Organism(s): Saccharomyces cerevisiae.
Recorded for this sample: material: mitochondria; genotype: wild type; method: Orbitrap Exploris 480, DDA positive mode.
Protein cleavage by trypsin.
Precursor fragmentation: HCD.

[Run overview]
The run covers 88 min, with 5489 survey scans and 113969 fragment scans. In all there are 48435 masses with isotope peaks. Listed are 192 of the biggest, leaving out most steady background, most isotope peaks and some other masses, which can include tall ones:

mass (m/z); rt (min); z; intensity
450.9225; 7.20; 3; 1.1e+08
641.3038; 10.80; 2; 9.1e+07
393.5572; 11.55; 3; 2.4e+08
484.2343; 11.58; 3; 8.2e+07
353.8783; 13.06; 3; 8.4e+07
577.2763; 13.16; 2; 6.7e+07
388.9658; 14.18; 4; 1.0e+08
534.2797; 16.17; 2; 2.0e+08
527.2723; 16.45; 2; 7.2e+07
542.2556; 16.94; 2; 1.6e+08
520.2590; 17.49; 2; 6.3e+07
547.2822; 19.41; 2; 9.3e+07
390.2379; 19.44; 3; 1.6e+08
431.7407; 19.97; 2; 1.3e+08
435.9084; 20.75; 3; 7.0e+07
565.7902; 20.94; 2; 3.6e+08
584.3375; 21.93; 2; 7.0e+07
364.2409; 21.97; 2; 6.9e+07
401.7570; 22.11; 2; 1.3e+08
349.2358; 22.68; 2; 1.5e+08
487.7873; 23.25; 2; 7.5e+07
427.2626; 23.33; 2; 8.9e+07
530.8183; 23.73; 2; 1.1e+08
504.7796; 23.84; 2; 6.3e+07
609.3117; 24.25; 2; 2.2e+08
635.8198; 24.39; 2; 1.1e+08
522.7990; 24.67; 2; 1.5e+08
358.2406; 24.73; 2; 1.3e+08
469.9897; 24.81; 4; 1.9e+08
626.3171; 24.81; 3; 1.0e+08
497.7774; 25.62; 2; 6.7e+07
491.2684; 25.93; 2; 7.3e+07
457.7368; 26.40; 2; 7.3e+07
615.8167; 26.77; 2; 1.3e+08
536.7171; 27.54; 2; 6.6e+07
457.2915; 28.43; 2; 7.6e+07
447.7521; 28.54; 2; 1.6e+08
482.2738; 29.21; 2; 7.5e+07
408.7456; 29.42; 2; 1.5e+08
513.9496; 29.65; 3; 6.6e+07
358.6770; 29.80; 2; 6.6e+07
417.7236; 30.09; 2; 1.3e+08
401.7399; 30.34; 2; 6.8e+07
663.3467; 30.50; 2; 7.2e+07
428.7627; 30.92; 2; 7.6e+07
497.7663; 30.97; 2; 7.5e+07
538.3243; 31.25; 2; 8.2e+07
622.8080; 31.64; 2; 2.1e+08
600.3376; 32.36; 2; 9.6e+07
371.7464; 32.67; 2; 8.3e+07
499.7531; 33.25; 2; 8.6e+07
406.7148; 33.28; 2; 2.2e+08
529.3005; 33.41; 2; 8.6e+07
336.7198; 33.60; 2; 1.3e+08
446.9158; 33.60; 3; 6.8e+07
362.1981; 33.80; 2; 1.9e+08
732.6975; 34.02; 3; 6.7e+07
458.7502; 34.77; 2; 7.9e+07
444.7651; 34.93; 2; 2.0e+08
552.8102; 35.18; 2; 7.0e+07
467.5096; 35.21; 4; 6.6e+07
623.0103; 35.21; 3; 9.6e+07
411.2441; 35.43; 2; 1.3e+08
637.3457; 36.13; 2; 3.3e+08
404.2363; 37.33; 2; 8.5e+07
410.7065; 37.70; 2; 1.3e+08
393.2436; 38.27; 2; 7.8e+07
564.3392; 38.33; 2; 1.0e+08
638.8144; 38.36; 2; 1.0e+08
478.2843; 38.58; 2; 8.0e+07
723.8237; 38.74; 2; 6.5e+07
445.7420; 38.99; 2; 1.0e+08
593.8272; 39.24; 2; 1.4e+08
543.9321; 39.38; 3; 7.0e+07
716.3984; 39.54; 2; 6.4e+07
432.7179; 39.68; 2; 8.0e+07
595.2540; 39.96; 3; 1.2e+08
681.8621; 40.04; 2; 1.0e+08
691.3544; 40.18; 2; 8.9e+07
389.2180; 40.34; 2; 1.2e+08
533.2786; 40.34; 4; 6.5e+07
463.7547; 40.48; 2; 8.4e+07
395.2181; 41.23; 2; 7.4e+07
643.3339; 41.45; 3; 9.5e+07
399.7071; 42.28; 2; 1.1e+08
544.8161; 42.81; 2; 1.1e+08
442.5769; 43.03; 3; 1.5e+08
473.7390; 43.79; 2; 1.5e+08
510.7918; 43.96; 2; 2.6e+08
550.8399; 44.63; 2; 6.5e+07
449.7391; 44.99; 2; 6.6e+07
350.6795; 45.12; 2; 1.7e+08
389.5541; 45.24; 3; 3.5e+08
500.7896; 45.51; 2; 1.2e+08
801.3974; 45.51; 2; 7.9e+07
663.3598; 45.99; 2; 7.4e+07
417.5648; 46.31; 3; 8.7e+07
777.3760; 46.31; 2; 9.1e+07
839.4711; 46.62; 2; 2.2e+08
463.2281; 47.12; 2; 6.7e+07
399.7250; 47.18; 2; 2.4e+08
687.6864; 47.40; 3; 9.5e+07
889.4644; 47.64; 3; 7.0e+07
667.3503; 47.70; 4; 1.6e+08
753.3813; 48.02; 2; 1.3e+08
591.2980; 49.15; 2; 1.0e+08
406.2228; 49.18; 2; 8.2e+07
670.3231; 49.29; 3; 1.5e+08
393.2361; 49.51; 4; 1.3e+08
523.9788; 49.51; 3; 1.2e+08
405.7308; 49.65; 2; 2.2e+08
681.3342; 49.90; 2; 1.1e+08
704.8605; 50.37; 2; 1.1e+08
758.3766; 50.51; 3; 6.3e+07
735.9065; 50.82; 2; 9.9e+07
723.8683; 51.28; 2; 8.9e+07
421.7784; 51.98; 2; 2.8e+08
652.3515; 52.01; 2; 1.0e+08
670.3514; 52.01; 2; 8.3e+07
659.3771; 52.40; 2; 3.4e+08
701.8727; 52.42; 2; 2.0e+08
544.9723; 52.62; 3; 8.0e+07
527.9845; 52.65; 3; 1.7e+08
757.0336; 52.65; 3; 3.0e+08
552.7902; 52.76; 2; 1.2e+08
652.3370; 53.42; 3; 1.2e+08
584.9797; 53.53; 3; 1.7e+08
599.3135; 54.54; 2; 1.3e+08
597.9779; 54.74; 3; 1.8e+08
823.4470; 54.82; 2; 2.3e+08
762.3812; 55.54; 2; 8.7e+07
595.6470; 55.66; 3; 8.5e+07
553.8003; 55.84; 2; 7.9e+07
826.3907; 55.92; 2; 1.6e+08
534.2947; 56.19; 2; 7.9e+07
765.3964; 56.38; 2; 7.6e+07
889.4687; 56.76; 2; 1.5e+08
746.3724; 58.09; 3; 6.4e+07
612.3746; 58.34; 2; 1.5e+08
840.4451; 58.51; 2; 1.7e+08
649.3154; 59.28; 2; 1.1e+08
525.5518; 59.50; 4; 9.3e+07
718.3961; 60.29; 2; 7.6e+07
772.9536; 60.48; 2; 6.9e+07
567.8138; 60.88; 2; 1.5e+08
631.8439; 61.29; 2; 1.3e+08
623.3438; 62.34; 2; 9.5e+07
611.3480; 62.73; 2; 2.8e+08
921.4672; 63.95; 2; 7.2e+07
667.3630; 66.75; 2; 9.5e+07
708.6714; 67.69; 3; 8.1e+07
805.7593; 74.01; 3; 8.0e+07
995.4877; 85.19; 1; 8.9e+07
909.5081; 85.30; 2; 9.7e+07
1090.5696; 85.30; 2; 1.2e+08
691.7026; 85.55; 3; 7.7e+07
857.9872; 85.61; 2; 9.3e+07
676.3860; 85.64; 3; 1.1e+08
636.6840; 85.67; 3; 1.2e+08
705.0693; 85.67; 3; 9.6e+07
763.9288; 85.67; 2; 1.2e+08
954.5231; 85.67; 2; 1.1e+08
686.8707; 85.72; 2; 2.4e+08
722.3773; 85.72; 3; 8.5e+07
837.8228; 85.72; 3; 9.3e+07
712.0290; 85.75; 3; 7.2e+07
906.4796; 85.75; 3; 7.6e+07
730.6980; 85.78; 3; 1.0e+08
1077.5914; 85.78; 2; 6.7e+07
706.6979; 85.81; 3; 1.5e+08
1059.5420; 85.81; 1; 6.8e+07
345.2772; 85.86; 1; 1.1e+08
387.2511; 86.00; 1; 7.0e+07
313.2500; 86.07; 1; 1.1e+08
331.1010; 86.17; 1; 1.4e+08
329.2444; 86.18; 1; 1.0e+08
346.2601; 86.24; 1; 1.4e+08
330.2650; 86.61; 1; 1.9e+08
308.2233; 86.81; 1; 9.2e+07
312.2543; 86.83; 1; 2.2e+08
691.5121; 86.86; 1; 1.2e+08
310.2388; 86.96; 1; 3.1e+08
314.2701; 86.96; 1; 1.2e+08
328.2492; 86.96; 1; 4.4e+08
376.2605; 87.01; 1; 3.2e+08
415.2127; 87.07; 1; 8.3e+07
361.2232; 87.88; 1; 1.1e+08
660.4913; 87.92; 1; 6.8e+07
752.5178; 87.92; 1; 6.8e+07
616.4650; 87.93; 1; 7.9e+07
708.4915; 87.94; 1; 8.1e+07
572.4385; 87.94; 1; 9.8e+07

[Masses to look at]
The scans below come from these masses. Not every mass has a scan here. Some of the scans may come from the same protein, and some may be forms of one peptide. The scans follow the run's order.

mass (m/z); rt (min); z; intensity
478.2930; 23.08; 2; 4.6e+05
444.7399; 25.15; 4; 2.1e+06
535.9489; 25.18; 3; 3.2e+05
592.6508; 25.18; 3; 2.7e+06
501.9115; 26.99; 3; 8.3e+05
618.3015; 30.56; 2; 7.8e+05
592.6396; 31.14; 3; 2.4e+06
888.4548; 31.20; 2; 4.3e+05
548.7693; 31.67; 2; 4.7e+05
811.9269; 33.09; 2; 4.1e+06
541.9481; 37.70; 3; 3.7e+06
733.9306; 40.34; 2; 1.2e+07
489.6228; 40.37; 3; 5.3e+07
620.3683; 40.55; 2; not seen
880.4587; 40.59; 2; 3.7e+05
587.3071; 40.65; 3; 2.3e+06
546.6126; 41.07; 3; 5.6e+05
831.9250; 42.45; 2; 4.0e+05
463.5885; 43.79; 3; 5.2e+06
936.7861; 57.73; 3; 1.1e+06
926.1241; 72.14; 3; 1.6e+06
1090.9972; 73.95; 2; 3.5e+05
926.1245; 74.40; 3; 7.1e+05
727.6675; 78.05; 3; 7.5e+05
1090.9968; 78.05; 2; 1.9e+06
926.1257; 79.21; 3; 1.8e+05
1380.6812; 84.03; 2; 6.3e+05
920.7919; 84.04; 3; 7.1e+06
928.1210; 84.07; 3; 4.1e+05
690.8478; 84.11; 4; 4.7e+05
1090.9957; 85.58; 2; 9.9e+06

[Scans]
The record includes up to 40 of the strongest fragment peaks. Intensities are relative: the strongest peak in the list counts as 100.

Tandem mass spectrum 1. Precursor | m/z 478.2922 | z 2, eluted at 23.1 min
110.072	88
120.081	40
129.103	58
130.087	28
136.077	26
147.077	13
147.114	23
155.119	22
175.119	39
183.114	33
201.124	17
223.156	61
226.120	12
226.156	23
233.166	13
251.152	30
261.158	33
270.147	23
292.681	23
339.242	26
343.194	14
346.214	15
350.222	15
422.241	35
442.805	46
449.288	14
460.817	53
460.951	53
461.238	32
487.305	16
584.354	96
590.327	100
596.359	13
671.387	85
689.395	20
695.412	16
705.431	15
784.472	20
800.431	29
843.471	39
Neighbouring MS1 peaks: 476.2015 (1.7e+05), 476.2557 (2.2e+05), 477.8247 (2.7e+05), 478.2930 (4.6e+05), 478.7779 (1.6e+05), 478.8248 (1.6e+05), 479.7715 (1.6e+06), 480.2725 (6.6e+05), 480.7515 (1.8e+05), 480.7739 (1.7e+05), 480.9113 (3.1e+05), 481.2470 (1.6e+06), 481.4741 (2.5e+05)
Likeliest peptide: HIVVFVNK
P(correct): 0.99
Next best: nothing close
Protein: Elongation factor Tu, mitochondrial (TUF1, P02992)
Peak labels:
110.072 imm(H)
120.081 imm(F)
129.103 y1-H2O
130.087 y1-NH3
147.114 y1
223.156 a2
251.152 b2
261.158 y2
346.214 int VVF
350.222 b3
449.288 b4
596.359 b5
705.431 y6

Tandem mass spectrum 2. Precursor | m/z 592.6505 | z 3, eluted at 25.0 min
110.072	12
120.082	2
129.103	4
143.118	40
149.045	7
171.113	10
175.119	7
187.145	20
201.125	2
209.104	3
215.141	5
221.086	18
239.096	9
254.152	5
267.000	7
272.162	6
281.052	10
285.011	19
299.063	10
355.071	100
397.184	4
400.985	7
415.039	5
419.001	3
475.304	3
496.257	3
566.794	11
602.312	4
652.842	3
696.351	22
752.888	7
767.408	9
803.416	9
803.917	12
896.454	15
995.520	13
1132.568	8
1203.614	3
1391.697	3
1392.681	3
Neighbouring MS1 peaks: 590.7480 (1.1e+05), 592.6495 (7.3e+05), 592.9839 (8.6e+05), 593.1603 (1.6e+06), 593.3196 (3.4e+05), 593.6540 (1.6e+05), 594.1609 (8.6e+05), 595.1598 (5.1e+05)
Likeliest peptide: GITISTAHVEYETAKR
P(correct): 0.99
Next best: nothing close
Protein: Elongation factor Tu, mitochondrial (TUF1, P02992)
Peak labels:
110.072 imm(H)
143.118 a2
171.113 b2
175.119 y1
187.145 int IT-CO
201.125 int IS
209.104 int AH
215.141 int IT
254.152 b3-H2O
272.162 b3
397.184 int STAH
475.304 y4
566.794 y9(2+)
602.312 y10(2+)
652.842 y11(2+)
696.351 y12(2+)
752.888 y13(2+)
767.408 y6
803.416 y14(2+)
803.917 y14(2+)+i
896.454 y7
995.520 y8
1132.568 y9
1203.614 y10
1391.697 y12

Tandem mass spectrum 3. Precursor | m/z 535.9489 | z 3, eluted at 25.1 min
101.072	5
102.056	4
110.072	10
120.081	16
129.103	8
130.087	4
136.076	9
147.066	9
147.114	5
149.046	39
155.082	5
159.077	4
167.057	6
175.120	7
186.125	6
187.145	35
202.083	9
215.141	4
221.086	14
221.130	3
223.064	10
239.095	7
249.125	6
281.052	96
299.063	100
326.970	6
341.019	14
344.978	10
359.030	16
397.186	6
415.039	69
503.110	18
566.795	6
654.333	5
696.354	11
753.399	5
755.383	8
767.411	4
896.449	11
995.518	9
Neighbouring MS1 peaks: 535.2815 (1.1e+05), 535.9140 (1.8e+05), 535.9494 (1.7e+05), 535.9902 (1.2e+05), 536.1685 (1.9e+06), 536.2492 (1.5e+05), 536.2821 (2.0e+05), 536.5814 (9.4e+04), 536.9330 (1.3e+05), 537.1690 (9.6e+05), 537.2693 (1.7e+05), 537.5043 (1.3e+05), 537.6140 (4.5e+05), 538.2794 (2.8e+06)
Compared with scan 2, this peptide measures about 170.10 Da lighter. The two peak together, so the shorter may have broken off the longer in the ion source. Recurring here: that scan's y1, y6, y7, y8, y9(2+) and y12(2+).
Likeliest peptide: TISTAHVEYETAKR
P(correct): 0.85
Next best: nothing close
Protein: Elongation factor Tu, mitochondrial (TUF1, P02992)
Peak labels:
102.056 imm(E)
110.072 imm(H)
136.076 imm(Y)
175.120 y1
187.145 a2
215.141 b2
566.795 y9(2+)
696.354 y12(2+)
767.411 y6
896.449 y7
995.518 y8

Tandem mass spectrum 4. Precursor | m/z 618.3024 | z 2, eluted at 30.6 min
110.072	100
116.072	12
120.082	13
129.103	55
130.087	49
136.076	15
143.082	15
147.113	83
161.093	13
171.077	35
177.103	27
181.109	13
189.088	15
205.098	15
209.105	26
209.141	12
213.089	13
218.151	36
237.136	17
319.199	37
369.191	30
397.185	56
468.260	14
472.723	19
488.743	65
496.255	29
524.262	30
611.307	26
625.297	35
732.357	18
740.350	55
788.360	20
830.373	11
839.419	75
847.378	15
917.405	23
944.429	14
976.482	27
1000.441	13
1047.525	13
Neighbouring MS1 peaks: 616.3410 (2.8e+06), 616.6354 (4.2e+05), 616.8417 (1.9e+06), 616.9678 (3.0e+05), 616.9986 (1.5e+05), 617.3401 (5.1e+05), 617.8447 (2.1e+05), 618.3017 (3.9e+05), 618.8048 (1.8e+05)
Likeliest peptide: STAHVEYETAK
P(correct): 0.99
Next best: nothing close
Protein: Elongation factor Tu, mitochondrial (TUF1, P02992)
Peak labels:
110.072 imm(H)
129.103 y1-H2O
130.087 y1-NH3
136.076 imm(Y)
147.113 y1
161.093 a2
171.077 b2-H2O
181.109 int AH-CO
189.088 b2
209.105 int AH
209.141 int HV-CO
218.151 y2
237.136 int HV
319.199 y3
369.191 a4
397.185 b4
468.260 a5
488.743 y8(2+)
496.255 b5
524.262 y9(2+)
611.307 y5
625.297 b6
740.350 y6
788.360 b7
839.419 y7
917.405 b8
976.482 y8
1000.441 b9-H2O
1047.525 y9

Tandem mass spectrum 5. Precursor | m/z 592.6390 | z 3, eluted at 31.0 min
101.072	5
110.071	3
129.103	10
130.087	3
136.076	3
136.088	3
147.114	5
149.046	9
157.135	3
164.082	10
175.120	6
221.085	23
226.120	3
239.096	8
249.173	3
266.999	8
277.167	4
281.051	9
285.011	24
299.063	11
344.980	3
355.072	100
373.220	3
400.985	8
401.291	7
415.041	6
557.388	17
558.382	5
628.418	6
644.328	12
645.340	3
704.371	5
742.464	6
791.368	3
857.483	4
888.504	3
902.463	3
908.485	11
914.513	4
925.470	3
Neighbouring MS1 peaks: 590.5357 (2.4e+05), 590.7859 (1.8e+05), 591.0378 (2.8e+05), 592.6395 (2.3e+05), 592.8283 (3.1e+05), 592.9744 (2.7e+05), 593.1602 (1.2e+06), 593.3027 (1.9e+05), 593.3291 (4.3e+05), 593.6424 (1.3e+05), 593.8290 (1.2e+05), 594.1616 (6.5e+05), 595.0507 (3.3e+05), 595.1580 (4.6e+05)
Likeliest peptide: KELDSAM(ox)AGDNAGVLLR
P(correct): 0.90
Next best: nothing close
Protein: Elongation factor Tu, mitochondrial (TUF1, P02992)
Peak labels:
175.120 y1
401.291 y3
628.418 y6
644.328 b6
742.464 y7
791.368 b7
857.483 y8
914.513 y9

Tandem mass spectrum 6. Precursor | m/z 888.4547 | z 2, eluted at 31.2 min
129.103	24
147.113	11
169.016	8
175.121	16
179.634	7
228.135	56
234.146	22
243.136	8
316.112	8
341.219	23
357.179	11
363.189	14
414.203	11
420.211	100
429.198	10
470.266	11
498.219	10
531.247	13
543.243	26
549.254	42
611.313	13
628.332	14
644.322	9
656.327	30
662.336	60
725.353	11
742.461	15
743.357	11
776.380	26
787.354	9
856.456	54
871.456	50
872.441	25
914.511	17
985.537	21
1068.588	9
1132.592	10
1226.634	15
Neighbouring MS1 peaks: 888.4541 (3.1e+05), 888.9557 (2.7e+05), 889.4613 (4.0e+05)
The same neutral mass as scan 5, at another charge and at about the same time. Recurring here: scan 5's b6, y1, y7 and y9.
Likeliest peptide: KELDSAM(ox)AGDNAGVLLR
P(correct): 0.90
Next best: nothing close
Protein: Elongation factor Tu, mitochondrial (TUF1, P02992)
Peak labels:
175.121 y1
644.322 b6
742.461 y7
856.456 p-CH4SO(2+)
914.511 y9
985.537 y10
1068.588 y11-CH4SO
1132.592 y11

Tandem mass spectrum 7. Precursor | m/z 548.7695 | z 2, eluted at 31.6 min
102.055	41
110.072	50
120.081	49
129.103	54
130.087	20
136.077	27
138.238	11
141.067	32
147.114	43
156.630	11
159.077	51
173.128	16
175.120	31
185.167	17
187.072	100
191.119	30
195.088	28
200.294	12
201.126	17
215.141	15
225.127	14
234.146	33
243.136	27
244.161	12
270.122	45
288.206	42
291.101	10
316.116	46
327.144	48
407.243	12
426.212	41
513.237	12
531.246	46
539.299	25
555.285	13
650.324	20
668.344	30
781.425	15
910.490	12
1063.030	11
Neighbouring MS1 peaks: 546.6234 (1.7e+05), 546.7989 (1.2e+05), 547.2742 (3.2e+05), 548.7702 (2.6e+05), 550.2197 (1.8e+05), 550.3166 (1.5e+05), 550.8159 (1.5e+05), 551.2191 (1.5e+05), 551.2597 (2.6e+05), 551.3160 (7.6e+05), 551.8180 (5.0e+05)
Likeliest peptide: GEELEIVGHN
P(correct): 0.99
Next best: nothing close
Protein: Elongation factor Tu, mitochondrial (TUF1, P02992)
Peak labels:
102.055 imm(E)
110.072 imm(H)
159.077 a2
187.072 b2
195.088 int GH
215.141 int EL-CO
225.127 int EL-H2O
243.136 int EL
270.122 y2
316.116 b3
327.144 y3
407.243 int IVGH
426.212 y4
539.299 y5
650.324 y6-H2O
668.344 y6
781.425 y7

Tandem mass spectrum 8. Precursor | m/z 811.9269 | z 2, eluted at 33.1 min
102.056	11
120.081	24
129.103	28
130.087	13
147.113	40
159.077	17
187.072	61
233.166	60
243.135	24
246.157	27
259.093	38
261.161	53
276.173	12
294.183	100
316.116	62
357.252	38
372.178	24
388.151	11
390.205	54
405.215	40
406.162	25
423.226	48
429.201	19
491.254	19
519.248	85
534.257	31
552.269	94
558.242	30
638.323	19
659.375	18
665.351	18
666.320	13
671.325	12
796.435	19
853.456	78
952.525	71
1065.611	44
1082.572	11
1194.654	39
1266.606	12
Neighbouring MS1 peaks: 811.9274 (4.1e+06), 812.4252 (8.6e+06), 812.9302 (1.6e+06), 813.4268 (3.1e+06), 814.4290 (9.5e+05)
Compared with scan 7, this peptide measures about 526.31 Da heavier. The peaks in common include that scan's b2 and b3. Shifted by that mass: that scan's y2 to 796.435 (y7 here), y3 to 853.456 (y8 here), y4 to 952.525 (y9 here), y5 to 1065.611 (y10 here), y6 to 1194.654 (y11 here).
Likeliest peptide: GEELEIVGHNSTPLK
P(correct): 0.99
Next best: nothing close
Protein: Elongation factor Tu, mitochondrial (TUF1, P02992)
Peak labels:
102.056 imm(E)
129.103 y1-H2O
130.087 y1-NH3
147.113 y1
159.077 a2
187.072 b2
243.135 int EL
259.093 int EE
316.116 b3
357.252 y3
372.178 int EEL
390.205 y7-NH3(2+)
429.201 b4
558.242 b5
659.375 y6
671.325 b6
796.435 y7
853.456 y8
952.525 y9
1065.611 y10
1194.654 y11
1266.606 b12

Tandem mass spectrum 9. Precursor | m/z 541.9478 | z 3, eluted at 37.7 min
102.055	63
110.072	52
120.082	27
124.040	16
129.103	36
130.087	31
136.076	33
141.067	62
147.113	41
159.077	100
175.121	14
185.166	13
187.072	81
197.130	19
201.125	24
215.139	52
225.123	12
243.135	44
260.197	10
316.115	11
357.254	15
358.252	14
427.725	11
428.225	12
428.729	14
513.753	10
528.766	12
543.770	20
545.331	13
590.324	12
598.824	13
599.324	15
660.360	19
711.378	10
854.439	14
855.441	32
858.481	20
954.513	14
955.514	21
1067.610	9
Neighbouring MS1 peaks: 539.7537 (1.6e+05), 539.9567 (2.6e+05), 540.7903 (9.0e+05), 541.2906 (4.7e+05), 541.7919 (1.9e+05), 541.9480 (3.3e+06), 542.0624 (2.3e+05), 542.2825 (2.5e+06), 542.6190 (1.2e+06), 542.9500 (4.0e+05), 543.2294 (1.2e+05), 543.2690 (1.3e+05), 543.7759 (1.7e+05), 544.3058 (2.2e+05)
Compared with scan 8, the neutral mass is about 0.98 Da heavier. The peaks in common include scan 8's b2, b3, y1 and y3. Shifted by that mass: that scan's y6 to 660.360, y8 to 854.439.
Likeliest peptide: GEELEIVGHN(deam)STPLK
P(correct): 0.99
Next best: nothing close
Protein: Elongation factor Tu, mitochondrial (TUF1, P02992)
Peak labels:
102.055 imm(E)
110.072 imm(H)
129.103 y1-H2O
130.087 y1-NH3
147.113 y1
159.077 a2
187.072 b2
260.197 y2
316.115 b3
357.254 y3
427.725 y8(2+)
428.225 y8(2+)+i
545.331 y5
660.360 y6
854.439 y8

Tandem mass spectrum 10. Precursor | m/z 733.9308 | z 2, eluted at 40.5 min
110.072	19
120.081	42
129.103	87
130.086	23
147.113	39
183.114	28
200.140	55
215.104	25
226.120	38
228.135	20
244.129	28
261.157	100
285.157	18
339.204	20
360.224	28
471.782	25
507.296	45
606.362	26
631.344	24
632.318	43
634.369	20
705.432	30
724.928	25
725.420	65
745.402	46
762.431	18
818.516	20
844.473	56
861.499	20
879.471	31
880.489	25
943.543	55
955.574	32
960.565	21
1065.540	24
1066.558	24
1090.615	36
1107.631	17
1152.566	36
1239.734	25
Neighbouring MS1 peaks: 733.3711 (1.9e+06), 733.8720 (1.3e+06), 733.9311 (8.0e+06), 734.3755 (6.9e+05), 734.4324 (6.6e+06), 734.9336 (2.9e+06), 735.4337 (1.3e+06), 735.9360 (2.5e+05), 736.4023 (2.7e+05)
Relative to scan 1, this peptide measures about 511.28 Da heavier. Recurring here: that scan's y1, y2 and y6. Moved by the same mass: that scan's b2 to 762.431 (b7 here), b3 to 861.499 (b8 here), b4 to 960.565 (b9 here), b5 to 1107.631 (b10 here).
Likeliest peptide: QVGVQHIVVFVNK
P(correct): 0.99
Next best: nothing close
Protein: Elongation factor Tu, mitochondrial (TUF1, P02992)
Peak labels:
110.072 imm(H)
120.081 imm(F)
129.103 y1-H2O
130.086 y1-NH3
147.113 y1
200.140 a2
228.135 b2
244.129 y2-NH3
261.157 y2
285.157 b3
360.224 y3
471.782 b9-H2O(2+)
507.296 y4
606.362 y5
632.318 b6-NH3
705.432 y6
724.928 p-H2O(2+)
725.420 p-NH3(2+)
745.402 b7-NH3
762.431 b7
818.516 y7
844.473 b8-NH3
861.499 b8
943.543 b9-NH3
955.574 y8
960.565 b9
1090.615 b10-NH3
1107.631 b10
1239.734 y11

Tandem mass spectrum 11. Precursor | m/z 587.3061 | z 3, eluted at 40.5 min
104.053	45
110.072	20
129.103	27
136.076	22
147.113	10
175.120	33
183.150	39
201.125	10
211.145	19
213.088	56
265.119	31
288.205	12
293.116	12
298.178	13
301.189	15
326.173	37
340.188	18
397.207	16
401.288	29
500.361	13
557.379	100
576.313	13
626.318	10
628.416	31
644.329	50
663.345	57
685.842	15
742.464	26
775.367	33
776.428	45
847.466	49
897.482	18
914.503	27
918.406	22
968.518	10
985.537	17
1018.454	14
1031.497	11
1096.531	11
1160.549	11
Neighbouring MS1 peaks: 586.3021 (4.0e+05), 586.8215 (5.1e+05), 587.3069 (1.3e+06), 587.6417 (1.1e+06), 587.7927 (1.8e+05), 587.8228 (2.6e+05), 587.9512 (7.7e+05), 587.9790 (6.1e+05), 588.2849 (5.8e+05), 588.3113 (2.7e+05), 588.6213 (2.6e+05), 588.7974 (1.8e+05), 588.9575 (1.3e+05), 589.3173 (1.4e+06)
Against scan 6, this peptide measures about 16.00 Da lighter. Shared peaks include that scan's b6, y1, y7, y9 and y10.
Likeliest peptide: KELDSAMAGDNAGVLLR
P(correct): 0.99
Next best: nothing close
Protein: Elongation factor Tu, mitochondrial (TUF1, P02992)
Peak labels:
104.053 imm(M)
175.120 y1
288.205 y2
401.288 y3
500.361 y4
557.379 y5
626.318 b6-H2O
628.416 y6
644.329 b6
742.464 y7
775.367 b7
897.482 y9-NH3
914.503 y9
968.518 y10-NH3
985.537 y10
1018.454 b10

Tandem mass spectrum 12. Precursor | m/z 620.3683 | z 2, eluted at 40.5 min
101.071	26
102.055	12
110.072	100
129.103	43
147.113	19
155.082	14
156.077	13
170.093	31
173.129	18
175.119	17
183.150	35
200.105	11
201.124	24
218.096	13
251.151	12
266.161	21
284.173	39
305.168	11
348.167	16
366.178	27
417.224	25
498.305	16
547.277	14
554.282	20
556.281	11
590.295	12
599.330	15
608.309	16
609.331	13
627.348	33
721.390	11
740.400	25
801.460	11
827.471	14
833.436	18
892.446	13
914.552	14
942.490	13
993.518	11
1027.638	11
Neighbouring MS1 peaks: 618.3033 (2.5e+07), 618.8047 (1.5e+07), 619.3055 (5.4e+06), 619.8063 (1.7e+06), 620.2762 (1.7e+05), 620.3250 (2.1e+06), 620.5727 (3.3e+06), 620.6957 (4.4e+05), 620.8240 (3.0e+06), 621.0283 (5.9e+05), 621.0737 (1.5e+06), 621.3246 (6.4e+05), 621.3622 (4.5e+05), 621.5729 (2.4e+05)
Likeliest peptide: GVQHIVVFVNK
P(correct): 0.35
Next best: nothing close
Protein: Elongation factor Tu, mitochondrial (TUF1, P02992), if the peptide is right
Peak labels:
101.071 imm(Q)
110.072 imm(H)
129.103 a2
147.113 y1

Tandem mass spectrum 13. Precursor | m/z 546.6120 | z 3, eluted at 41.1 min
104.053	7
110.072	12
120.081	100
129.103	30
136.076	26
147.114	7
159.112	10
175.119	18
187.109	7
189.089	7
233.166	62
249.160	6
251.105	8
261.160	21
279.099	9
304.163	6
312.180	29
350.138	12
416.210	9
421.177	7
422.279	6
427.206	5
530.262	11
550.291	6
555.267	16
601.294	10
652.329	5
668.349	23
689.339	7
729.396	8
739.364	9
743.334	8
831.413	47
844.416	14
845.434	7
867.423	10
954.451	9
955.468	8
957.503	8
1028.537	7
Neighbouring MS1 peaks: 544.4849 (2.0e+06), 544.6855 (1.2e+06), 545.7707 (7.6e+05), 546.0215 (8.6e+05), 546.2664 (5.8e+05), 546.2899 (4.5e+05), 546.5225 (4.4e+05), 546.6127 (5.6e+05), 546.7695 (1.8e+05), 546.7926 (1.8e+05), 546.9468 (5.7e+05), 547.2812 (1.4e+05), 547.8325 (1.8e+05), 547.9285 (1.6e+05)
Likeliest peptide: FLDYAAIDKAPEER
P(correct): 0.99
Next best: nothing close
Protein: Elongation factor Tu, mitochondrial (TUF1, P02992)
Peak labels:
120.081 imm(F)
136.076 imm(Y)
175.119 y1
233.166 a2
251.105 int DY-CO
261.160 b2
279.099 int DY
304.163 y2
350.138 int DYA
530.262 y4
550.291 y10(2+)
601.294 y5
689.339 y12(2+)
729.396 y6
844.416 y7
957.503 y8
1028.537 y9

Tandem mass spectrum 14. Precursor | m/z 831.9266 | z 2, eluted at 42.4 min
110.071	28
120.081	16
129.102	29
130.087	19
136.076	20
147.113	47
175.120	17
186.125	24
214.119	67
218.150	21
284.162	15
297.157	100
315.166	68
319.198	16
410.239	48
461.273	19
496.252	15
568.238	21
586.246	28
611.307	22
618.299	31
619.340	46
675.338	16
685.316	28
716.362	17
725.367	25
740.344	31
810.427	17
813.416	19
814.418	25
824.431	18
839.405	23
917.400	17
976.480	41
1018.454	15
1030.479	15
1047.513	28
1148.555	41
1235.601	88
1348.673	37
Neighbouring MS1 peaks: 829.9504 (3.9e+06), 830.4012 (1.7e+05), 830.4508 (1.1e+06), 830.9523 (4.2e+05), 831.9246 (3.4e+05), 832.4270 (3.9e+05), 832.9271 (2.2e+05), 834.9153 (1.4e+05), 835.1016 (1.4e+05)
Compared with scan 4, this peptide measures about 427.25 Da heavier. The peaks in common include scan 4's y1, y2, y3, y5, y6, y7, y8 and y9. Shifted by that mass: that scan's b4 to 824.431 (b8 here).
Likeliest peptide: (carb)-GITISTAHVEYETAK
P(correct): 0.85
Next best: nothing close
Protein: Elongation factor Tu, mitochondrial (TUF1, P02992)
Peak labels:
110.071 imm(H)
129.102 y1-H2O
130.087 y1-NH3
136.076 imm(Y)
147.113 y1
186.125 a2
214.119 b2
218.150 y2
297.157 b3-H2O
315.166 b3
319.198 y3
410.239 b4-H2O
611.307 y5
618.299 y11(2+)
716.362 y13-H2O(2+)
725.367 y13(2+)
740.344 y6
824.431 b8
839.405 y7
976.480 y8
1030.479 y9-NH3
1047.513 y9
1148.555 y10
1235.601 y11
1348.673 y12

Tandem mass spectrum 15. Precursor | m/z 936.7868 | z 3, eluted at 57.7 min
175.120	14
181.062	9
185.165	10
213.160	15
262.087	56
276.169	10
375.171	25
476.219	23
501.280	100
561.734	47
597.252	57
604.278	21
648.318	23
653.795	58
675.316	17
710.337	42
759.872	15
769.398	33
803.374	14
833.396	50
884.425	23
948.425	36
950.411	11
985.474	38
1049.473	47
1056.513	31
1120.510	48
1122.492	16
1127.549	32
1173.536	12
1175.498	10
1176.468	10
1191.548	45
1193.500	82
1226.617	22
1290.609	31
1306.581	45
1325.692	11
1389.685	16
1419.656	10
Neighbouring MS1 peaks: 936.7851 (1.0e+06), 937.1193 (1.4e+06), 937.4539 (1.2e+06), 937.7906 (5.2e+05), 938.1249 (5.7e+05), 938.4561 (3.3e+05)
Likeliest peptide: NMITGAAQM(diox)DGAIIVVAATDGQM(ox)PQTR
P(correct): 0.45
Next best: NM(diox)ITGAAQMDGAIIVVAATDGQM(ox)PQTR, probability 0.40
Protein: Elongation factor Tu, mitochondrial (TUF1, P02992)
Peak labels (first sequence):
175.120 y1
185.165 int IV-CO
213.160 int IV
276.169 y2
501.280 y4
648.318 y5
769.398 y7-CH4SO
833.396 y7
884.425 y8-CH4SO
948.425 y8
950.411 b9
985.474 y9-CH4SO
1049.473 y9
1056.513 y10-CH4SO
1120.510 y10
1127.549 y11-CH4SO
1173.536 y11-H2O
1176.468 b12-NH3
1191.548 y11
1193.500 b12
1226.617 y12-CH4SO
1290.609 y12
1306.581 b13
1325.692 y13-CH4SO
1389.685 y13
1419.656 b14

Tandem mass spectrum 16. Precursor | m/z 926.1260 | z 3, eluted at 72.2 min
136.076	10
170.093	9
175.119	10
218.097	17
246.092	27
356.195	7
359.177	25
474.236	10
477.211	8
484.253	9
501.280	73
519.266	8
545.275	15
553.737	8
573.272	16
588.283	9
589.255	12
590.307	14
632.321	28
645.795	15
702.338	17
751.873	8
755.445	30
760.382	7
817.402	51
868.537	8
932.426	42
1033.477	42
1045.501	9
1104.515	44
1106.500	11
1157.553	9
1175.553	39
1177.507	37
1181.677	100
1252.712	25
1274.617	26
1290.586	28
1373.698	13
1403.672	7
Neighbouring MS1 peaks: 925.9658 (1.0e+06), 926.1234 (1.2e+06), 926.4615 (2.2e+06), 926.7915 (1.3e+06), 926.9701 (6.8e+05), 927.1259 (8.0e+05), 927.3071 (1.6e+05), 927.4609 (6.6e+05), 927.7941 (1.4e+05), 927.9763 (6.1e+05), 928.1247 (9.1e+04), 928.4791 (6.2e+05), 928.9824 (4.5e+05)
Likeliest peptide: NMITGAAQM(ox)DGAIIVVAATDGQMPQTR
P(correct): 0.99
Next best: nothing close
Protein: Elongation factor Tu, mitochondrial (TUF1, P02992)
Peak labels:
175.119 y1
218.097 a2
246.092 b2
359.177 b3
484.253 y4-NH3
501.280 y4
588.283 b6
632.321 y5
760.382 y6
817.402 y7
932.426 y8
1033.477 y9
1104.515 y10
1175.553 y11
1177.507 b12
1274.617 y12
1290.586 b13
1373.698 y13
1403.672 b14

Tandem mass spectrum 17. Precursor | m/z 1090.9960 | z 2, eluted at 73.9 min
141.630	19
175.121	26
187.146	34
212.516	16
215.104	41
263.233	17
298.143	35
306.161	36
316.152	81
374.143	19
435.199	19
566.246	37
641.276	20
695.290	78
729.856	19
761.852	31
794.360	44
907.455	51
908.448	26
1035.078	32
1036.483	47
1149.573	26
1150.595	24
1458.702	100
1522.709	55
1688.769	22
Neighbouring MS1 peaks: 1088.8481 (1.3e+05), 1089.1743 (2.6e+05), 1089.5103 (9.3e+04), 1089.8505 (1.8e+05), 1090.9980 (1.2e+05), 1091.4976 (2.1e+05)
Likeliest peptide: VDTIDDPEM(ox)LELVEMEMR
P(correct): 0.99
Next best: nothing close
Protein: Elongation factor Tu, mitochondrial (TUF1, P02992)
Peak labels:
175.121 y1
215.104 b2
298.143 b3-H2O
306.161 y2
316.152 b3
374.143 int PEM(ox)
435.199 y3
566.246 y4
641.276 b6-H2O
695.290 y5
729.856 y12-CH4SO(2+)
761.852 y12(2+)
794.360 y6
907.455 y7
1036.483 y8
1149.573 y9
1458.702 y12-CH4SO
1522.709 y12
1688.769 y14-CH4SO

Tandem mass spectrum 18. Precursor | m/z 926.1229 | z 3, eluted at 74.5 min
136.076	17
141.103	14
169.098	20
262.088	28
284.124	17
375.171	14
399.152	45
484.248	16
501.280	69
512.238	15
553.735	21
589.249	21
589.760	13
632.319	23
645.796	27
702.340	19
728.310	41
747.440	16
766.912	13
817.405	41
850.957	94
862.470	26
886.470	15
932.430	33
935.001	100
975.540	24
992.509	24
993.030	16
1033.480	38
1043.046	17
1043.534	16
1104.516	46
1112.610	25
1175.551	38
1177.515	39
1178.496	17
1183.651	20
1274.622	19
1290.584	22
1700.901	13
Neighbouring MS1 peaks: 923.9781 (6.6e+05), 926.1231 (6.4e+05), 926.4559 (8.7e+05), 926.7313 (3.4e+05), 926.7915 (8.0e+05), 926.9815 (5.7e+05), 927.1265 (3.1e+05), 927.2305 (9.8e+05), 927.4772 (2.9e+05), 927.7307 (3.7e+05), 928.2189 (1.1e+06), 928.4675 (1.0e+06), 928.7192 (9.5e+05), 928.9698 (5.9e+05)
The same precursor as scan 16, but 2 min later. A modification may sit on another residue here, which would move the fragments between the two sites. Recurring here: scan 16's y4, y5, y7, y8, y9, y10, y11 and y12.
Likeliest peptide: NM(ox)ITGAAQMDGAIIVVAATDGQMPQTR
P(correct): 0.90
Next best: nothing close
Protein: Elongation factor Tu, mitochondrial (TUF1, P02992)
Peak labels:
262.088 b2
375.171 b3
484.248 y4-NH3
501.280 y4
632.319 y5
817.405 y7
932.430 y8
1033.480 y9
1104.516 y10
1175.551 y11
1177.515 b12
1274.622 y12
1290.584 b13

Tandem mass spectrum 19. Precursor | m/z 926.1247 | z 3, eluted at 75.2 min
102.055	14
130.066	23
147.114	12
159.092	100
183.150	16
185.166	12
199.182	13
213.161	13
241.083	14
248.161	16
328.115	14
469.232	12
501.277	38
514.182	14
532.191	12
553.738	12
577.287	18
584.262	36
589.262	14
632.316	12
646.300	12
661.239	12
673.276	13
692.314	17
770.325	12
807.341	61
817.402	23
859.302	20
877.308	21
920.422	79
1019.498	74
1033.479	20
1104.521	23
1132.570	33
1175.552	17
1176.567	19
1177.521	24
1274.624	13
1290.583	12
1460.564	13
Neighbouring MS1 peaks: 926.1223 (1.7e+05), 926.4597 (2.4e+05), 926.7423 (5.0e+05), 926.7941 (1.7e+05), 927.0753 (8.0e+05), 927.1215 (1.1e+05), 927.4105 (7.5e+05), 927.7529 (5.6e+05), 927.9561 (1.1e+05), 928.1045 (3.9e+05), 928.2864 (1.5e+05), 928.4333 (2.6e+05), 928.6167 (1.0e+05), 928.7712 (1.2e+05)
Likeliest peptide: NMITGAAQM(ox)DGAIIVVAATDGQMPQTR
P(correct): 0.50
Next best: NM(ox)ITGAAQMDGAIIVVAATDGQMPQTR, probability 0.40
Protein: Elongation factor Tu, mitochondrial (TUF1, P02992)
Peak labels (first sequence):
501.277 y4
632.316 y5
817.402 y7
1033.479 y9
1104.521 y10
1175.552 y11
1177.521 b12
1274.624 y12
1290.583 b13
Probably mixed in: ESEEGESEPIEEDWLVLDDAEETK, charge 3, m/z 926.74; its peaks: y1 147.114, y2 248.161, b5 532.191, y5 577.287, y6 692.314, y7 807.341, b8 877.308, y8 920.422, y9 1019.498, b13 1460.564

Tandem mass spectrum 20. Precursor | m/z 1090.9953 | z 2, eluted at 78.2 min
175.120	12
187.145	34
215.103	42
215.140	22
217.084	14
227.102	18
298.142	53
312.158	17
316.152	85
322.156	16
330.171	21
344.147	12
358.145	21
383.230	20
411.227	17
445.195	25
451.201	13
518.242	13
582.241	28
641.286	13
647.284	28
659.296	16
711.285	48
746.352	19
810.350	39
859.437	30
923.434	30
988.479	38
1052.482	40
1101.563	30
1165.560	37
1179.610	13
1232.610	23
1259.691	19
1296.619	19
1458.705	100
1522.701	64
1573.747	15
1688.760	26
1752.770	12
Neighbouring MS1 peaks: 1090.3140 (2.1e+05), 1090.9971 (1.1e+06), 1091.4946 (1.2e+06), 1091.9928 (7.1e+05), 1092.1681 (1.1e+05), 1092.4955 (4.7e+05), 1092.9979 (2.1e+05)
Same precursor as scan 17, but 4 min later. A modification may sit on another residue here, which would move the fragments between the two sites. The peaks in common include scan 17's b2, b3, y1 and y12.
Likeliest peptide: VDTIDDPEMLELVEMEM(ox)R
P(correct): 0.98
Next best: nothing close
Protein: Elongation factor Tu, mitochondrial (TUF1, P02992)
Peak labels:
175.120 y1
187.145 int TI-CO
215.103 b2
215.140 int TI
217.084 int DT
227.102 int PE
298.142 b3-H2O
316.152 b3
322.156 y2
344.147 int IDD
358.145 int PEM
411.227 b4-H2O
445.195 int DTID
451.201 y3
518.242 y4-CH4SO
582.241 y4
641.286 b6-H2O
647.284 y5-CH4SO
659.296 b6
711.285 y5
746.352 y6-CH4SO
810.350 y6
859.437 y7-CH4SO
923.434 y7
988.479 y8-CH4SO
1052.482 y8
1101.563 y9-CH4SO
1165.560 y9
1232.610 y10-CH4SO
1296.619 y10
1458.705 y12-CH4SO
1522.701 y12
1688.760 y14-CH4SO
1752.770 y14

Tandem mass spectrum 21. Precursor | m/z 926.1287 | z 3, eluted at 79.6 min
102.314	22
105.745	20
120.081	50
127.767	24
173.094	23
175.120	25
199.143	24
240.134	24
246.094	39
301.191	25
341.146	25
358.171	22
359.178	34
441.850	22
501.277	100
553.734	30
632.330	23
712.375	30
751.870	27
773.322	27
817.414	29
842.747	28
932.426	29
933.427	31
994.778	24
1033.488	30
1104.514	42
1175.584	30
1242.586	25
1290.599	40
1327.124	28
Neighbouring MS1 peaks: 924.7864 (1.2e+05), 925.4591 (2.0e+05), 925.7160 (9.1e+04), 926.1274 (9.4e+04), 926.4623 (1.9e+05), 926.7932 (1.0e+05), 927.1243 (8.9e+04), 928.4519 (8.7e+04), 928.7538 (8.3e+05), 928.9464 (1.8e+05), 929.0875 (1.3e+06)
Same precursor as scan 16, but 7 min later. Recurring here: scan 16's b13, y1, y4, y5, y7, y8, y9 and y10.
Likeliest peptide: NMITGAAQM(ox)DGAIIVVAATDGQMPQTR
P(correct): 0.90
Next best: nothing close
Protein: Elongation factor Tu, mitochondrial (TUF1, P02992)
Peak labels:
173.094 int AT
175.120 y1
246.094 b2
359.178 b3
501.277 y4
632.330 y5
817.414 y7
932.426 y8
933.427 y8+i
1033.488 y9
1104.514 y10
1290.599 b13

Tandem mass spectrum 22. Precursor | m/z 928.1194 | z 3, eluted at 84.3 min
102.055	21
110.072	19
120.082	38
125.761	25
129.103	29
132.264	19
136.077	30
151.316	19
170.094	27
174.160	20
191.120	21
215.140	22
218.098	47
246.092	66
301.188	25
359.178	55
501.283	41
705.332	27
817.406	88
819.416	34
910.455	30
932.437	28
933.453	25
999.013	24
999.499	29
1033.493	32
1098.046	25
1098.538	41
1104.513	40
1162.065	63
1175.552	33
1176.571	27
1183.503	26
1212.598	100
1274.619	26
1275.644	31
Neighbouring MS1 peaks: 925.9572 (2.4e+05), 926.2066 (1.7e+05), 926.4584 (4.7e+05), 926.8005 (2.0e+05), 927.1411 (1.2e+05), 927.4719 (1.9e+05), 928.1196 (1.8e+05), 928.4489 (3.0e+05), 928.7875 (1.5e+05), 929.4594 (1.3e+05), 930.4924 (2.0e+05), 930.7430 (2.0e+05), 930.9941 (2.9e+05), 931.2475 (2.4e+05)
Likeliest peptide: NMITGAAQMDGAIIVVAATDGQMPQTR plus a sodium ion in place of a proton (+21.982 Da), site not determined
P(correct): 0.40
Next best: nothing close
Protein: Elongation factor Tu, mitochondrial (TUF1, P02992), if the peptide is right
Peak labels:
215.140 int IT
218.098 a2
246.092 b2
359.178 b3
501.283 y4
817.406 y7
932.437 y8
1033.493 y9
1098.046 y21(2+)
1098.538 y21(2+)+i
1104.513 y10
1162.065 y23(2+)
1175.552 y11
1183.503 b12
1212.598 y24(2+)
1274.619 y12

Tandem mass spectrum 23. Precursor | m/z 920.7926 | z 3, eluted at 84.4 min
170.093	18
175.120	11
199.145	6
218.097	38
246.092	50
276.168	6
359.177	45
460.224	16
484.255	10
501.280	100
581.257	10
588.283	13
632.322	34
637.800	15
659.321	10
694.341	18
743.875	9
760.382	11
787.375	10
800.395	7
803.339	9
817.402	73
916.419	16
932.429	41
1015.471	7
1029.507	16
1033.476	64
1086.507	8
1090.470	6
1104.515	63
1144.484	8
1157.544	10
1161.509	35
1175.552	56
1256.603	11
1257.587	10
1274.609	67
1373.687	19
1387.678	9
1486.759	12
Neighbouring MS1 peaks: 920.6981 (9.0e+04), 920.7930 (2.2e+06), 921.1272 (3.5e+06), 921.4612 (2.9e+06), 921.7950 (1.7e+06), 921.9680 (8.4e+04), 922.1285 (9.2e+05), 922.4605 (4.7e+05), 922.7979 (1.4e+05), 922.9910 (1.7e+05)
Relative to scan 18, the neutral mass is about 15.99 Da lighter. The peaks in common include that scan's y4, y5, y7, y8, y9, y10 and y11. Moved by the same mass: scan 18's b2 to 246.092, b3 to 359.177, b12 to 1161.509.
Likeliest peptide: NMITGAAQMDGAIIVVAATDGQMPQTR
P(correct): 0.99
Next best: nothing close
Protein: Elongation factor Tu, mitochondrial (TUF1, P02992)
Peak labels:
175.120 y1
199.145 int VV
218.097 a2
246.092 b2
276.168 y2
359.177 b3
460.224 b4
484.255 y4-NH3
501.280 y4
588.283 b6
632.322 y5
659.321 b7
760.382 y6
787.375 b8
817.402 y7
932.429 y8
1015.471 y9-H2O
1033.476 y9
1086.507 y10-H2O
1090.470 b11
1104.515 y10
1144.484 b12-NH3
1157.544 y11-H2O
1161.509 b12
1175.552 y11
1256.603 y12-H2O
1257.587 y12-NH3
1373.687 y13
1387.678 b14

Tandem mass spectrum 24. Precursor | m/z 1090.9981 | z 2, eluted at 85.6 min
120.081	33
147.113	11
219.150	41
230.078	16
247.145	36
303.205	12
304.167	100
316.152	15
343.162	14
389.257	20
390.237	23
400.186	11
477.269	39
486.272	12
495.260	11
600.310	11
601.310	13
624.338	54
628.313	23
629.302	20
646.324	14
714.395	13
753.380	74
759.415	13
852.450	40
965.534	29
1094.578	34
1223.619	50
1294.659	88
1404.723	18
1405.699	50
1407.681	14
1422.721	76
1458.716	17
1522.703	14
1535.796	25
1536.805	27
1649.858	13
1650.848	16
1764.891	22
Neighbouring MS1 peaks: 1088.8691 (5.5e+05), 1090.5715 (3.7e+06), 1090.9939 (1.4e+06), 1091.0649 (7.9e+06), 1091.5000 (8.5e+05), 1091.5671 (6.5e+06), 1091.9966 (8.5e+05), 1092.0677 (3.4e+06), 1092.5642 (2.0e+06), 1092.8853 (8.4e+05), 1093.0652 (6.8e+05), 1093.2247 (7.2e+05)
Likeliest peptide: VDTIDDPEM(ox)LELVEMEMR
P(correct): 0.30
Next best: VDTIDDPEMLELVEM(ox)EMR, probability 0.15; VDTIDDPEMLELVEMEM(ox)R, probability 0.10
Protein: Elongation factor Tu, mitochondrial (TUF1, P02992), if the peptide is right
Peak labels (first sequence):
316.152 b3
1522.703 y12

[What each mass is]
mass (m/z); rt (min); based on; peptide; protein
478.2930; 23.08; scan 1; HIVVFVNK; TUF1
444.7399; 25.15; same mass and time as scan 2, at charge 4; GITISTAHVEYETAKR; TUF1
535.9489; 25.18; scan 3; TISTAHVEYETAKR; TUF1
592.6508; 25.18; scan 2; GITISTAHVEYETAKR; TUF1
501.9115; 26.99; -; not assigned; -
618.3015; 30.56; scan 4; STAHVEYETAK; TUF1
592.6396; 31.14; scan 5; KELDSAM(ox)AGDNAGVLLR; TUF1
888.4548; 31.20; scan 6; KELDSAM(ox)AGDNAGVLLR; TUF1
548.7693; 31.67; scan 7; GEELEIVGHN; TUF1
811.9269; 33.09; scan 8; GEELEIVGHNSTPLK; TUF1
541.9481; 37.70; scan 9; GEELEIVGHN(deam)STPLK; TUF1
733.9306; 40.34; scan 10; QVGVQHIVVFVNK; TUF1
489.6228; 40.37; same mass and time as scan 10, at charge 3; QVGVQHIVVFVNK; TUF1
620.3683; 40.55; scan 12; GVQHIVVFVNK (only a guess); TUF1, if the peptide is right
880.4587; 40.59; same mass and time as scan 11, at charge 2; KELDSAMAGDNAGVLLR; TUF1
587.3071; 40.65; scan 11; KELDSAMAGDNAGVLLR; TUF1
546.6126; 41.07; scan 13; FLDYAAIDKAPEER; TUF1
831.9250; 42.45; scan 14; (carb)-GITISTAHVEYETAK; TUF1
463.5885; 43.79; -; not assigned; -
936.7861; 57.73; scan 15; NMITGAAQM(diox)DGAIIVVAATDGQM(ox)PQTR (site uncertain); TUF1
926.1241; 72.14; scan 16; NMITGAAQM(ox)DGAIIVVAATDGQMPQTR; TUF1
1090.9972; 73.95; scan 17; VDTIDDPEM(ox)LELVEMEMR; TUF1
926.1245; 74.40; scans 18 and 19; NM(ox)ITGAAQMDGAIIVVAATDGQMPQTR; TUF1
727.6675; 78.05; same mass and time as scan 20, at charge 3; VDTIDDPEMLELVEMEM(ox)R; TUF1
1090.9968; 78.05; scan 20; VDTIDDPEMLELVEMEM(ox)R; TUF1
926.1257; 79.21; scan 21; NMITGAAQM(ox)DGAIIVVAATDGQMPQTR; TUF1
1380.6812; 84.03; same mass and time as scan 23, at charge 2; NMITGAAQMDGAIIVVAATDGQMPQTR; TUF1
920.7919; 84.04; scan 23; NMITGAAQMDGAIIVVAATDGQMPQTR; TUF1
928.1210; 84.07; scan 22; NMITGAAQMDGAIIVVAATDGQMPQTR with a sodium ion in place of a proton (+21.982 Da) (unlocalised) (only a guess); TUF1, if the peptide is right
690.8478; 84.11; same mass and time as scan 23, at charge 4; NMITGAAQMDGAIIVVAATDGQMPQTR; TUF1
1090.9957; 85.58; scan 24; VDTIDDPEM(ox)LELVEMEMR (only a guess); TUF1, if the peptide is right

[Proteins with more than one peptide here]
- Scans 1, 2, 3, 4, 5, 6, 7, 8, 9, 10, 11, 13, 14, 15, 16, 17, 18, 19, 20, 21 and 23: 12 peptides of Elongation factor Tu, mitochondrial (TUF1, P02992). These scans cover residues 80-93, 96-111, 127-153, 161-191, 278-292 and 303-319 of its 437 residues. Scans 12, 22 and 24 may belong here too.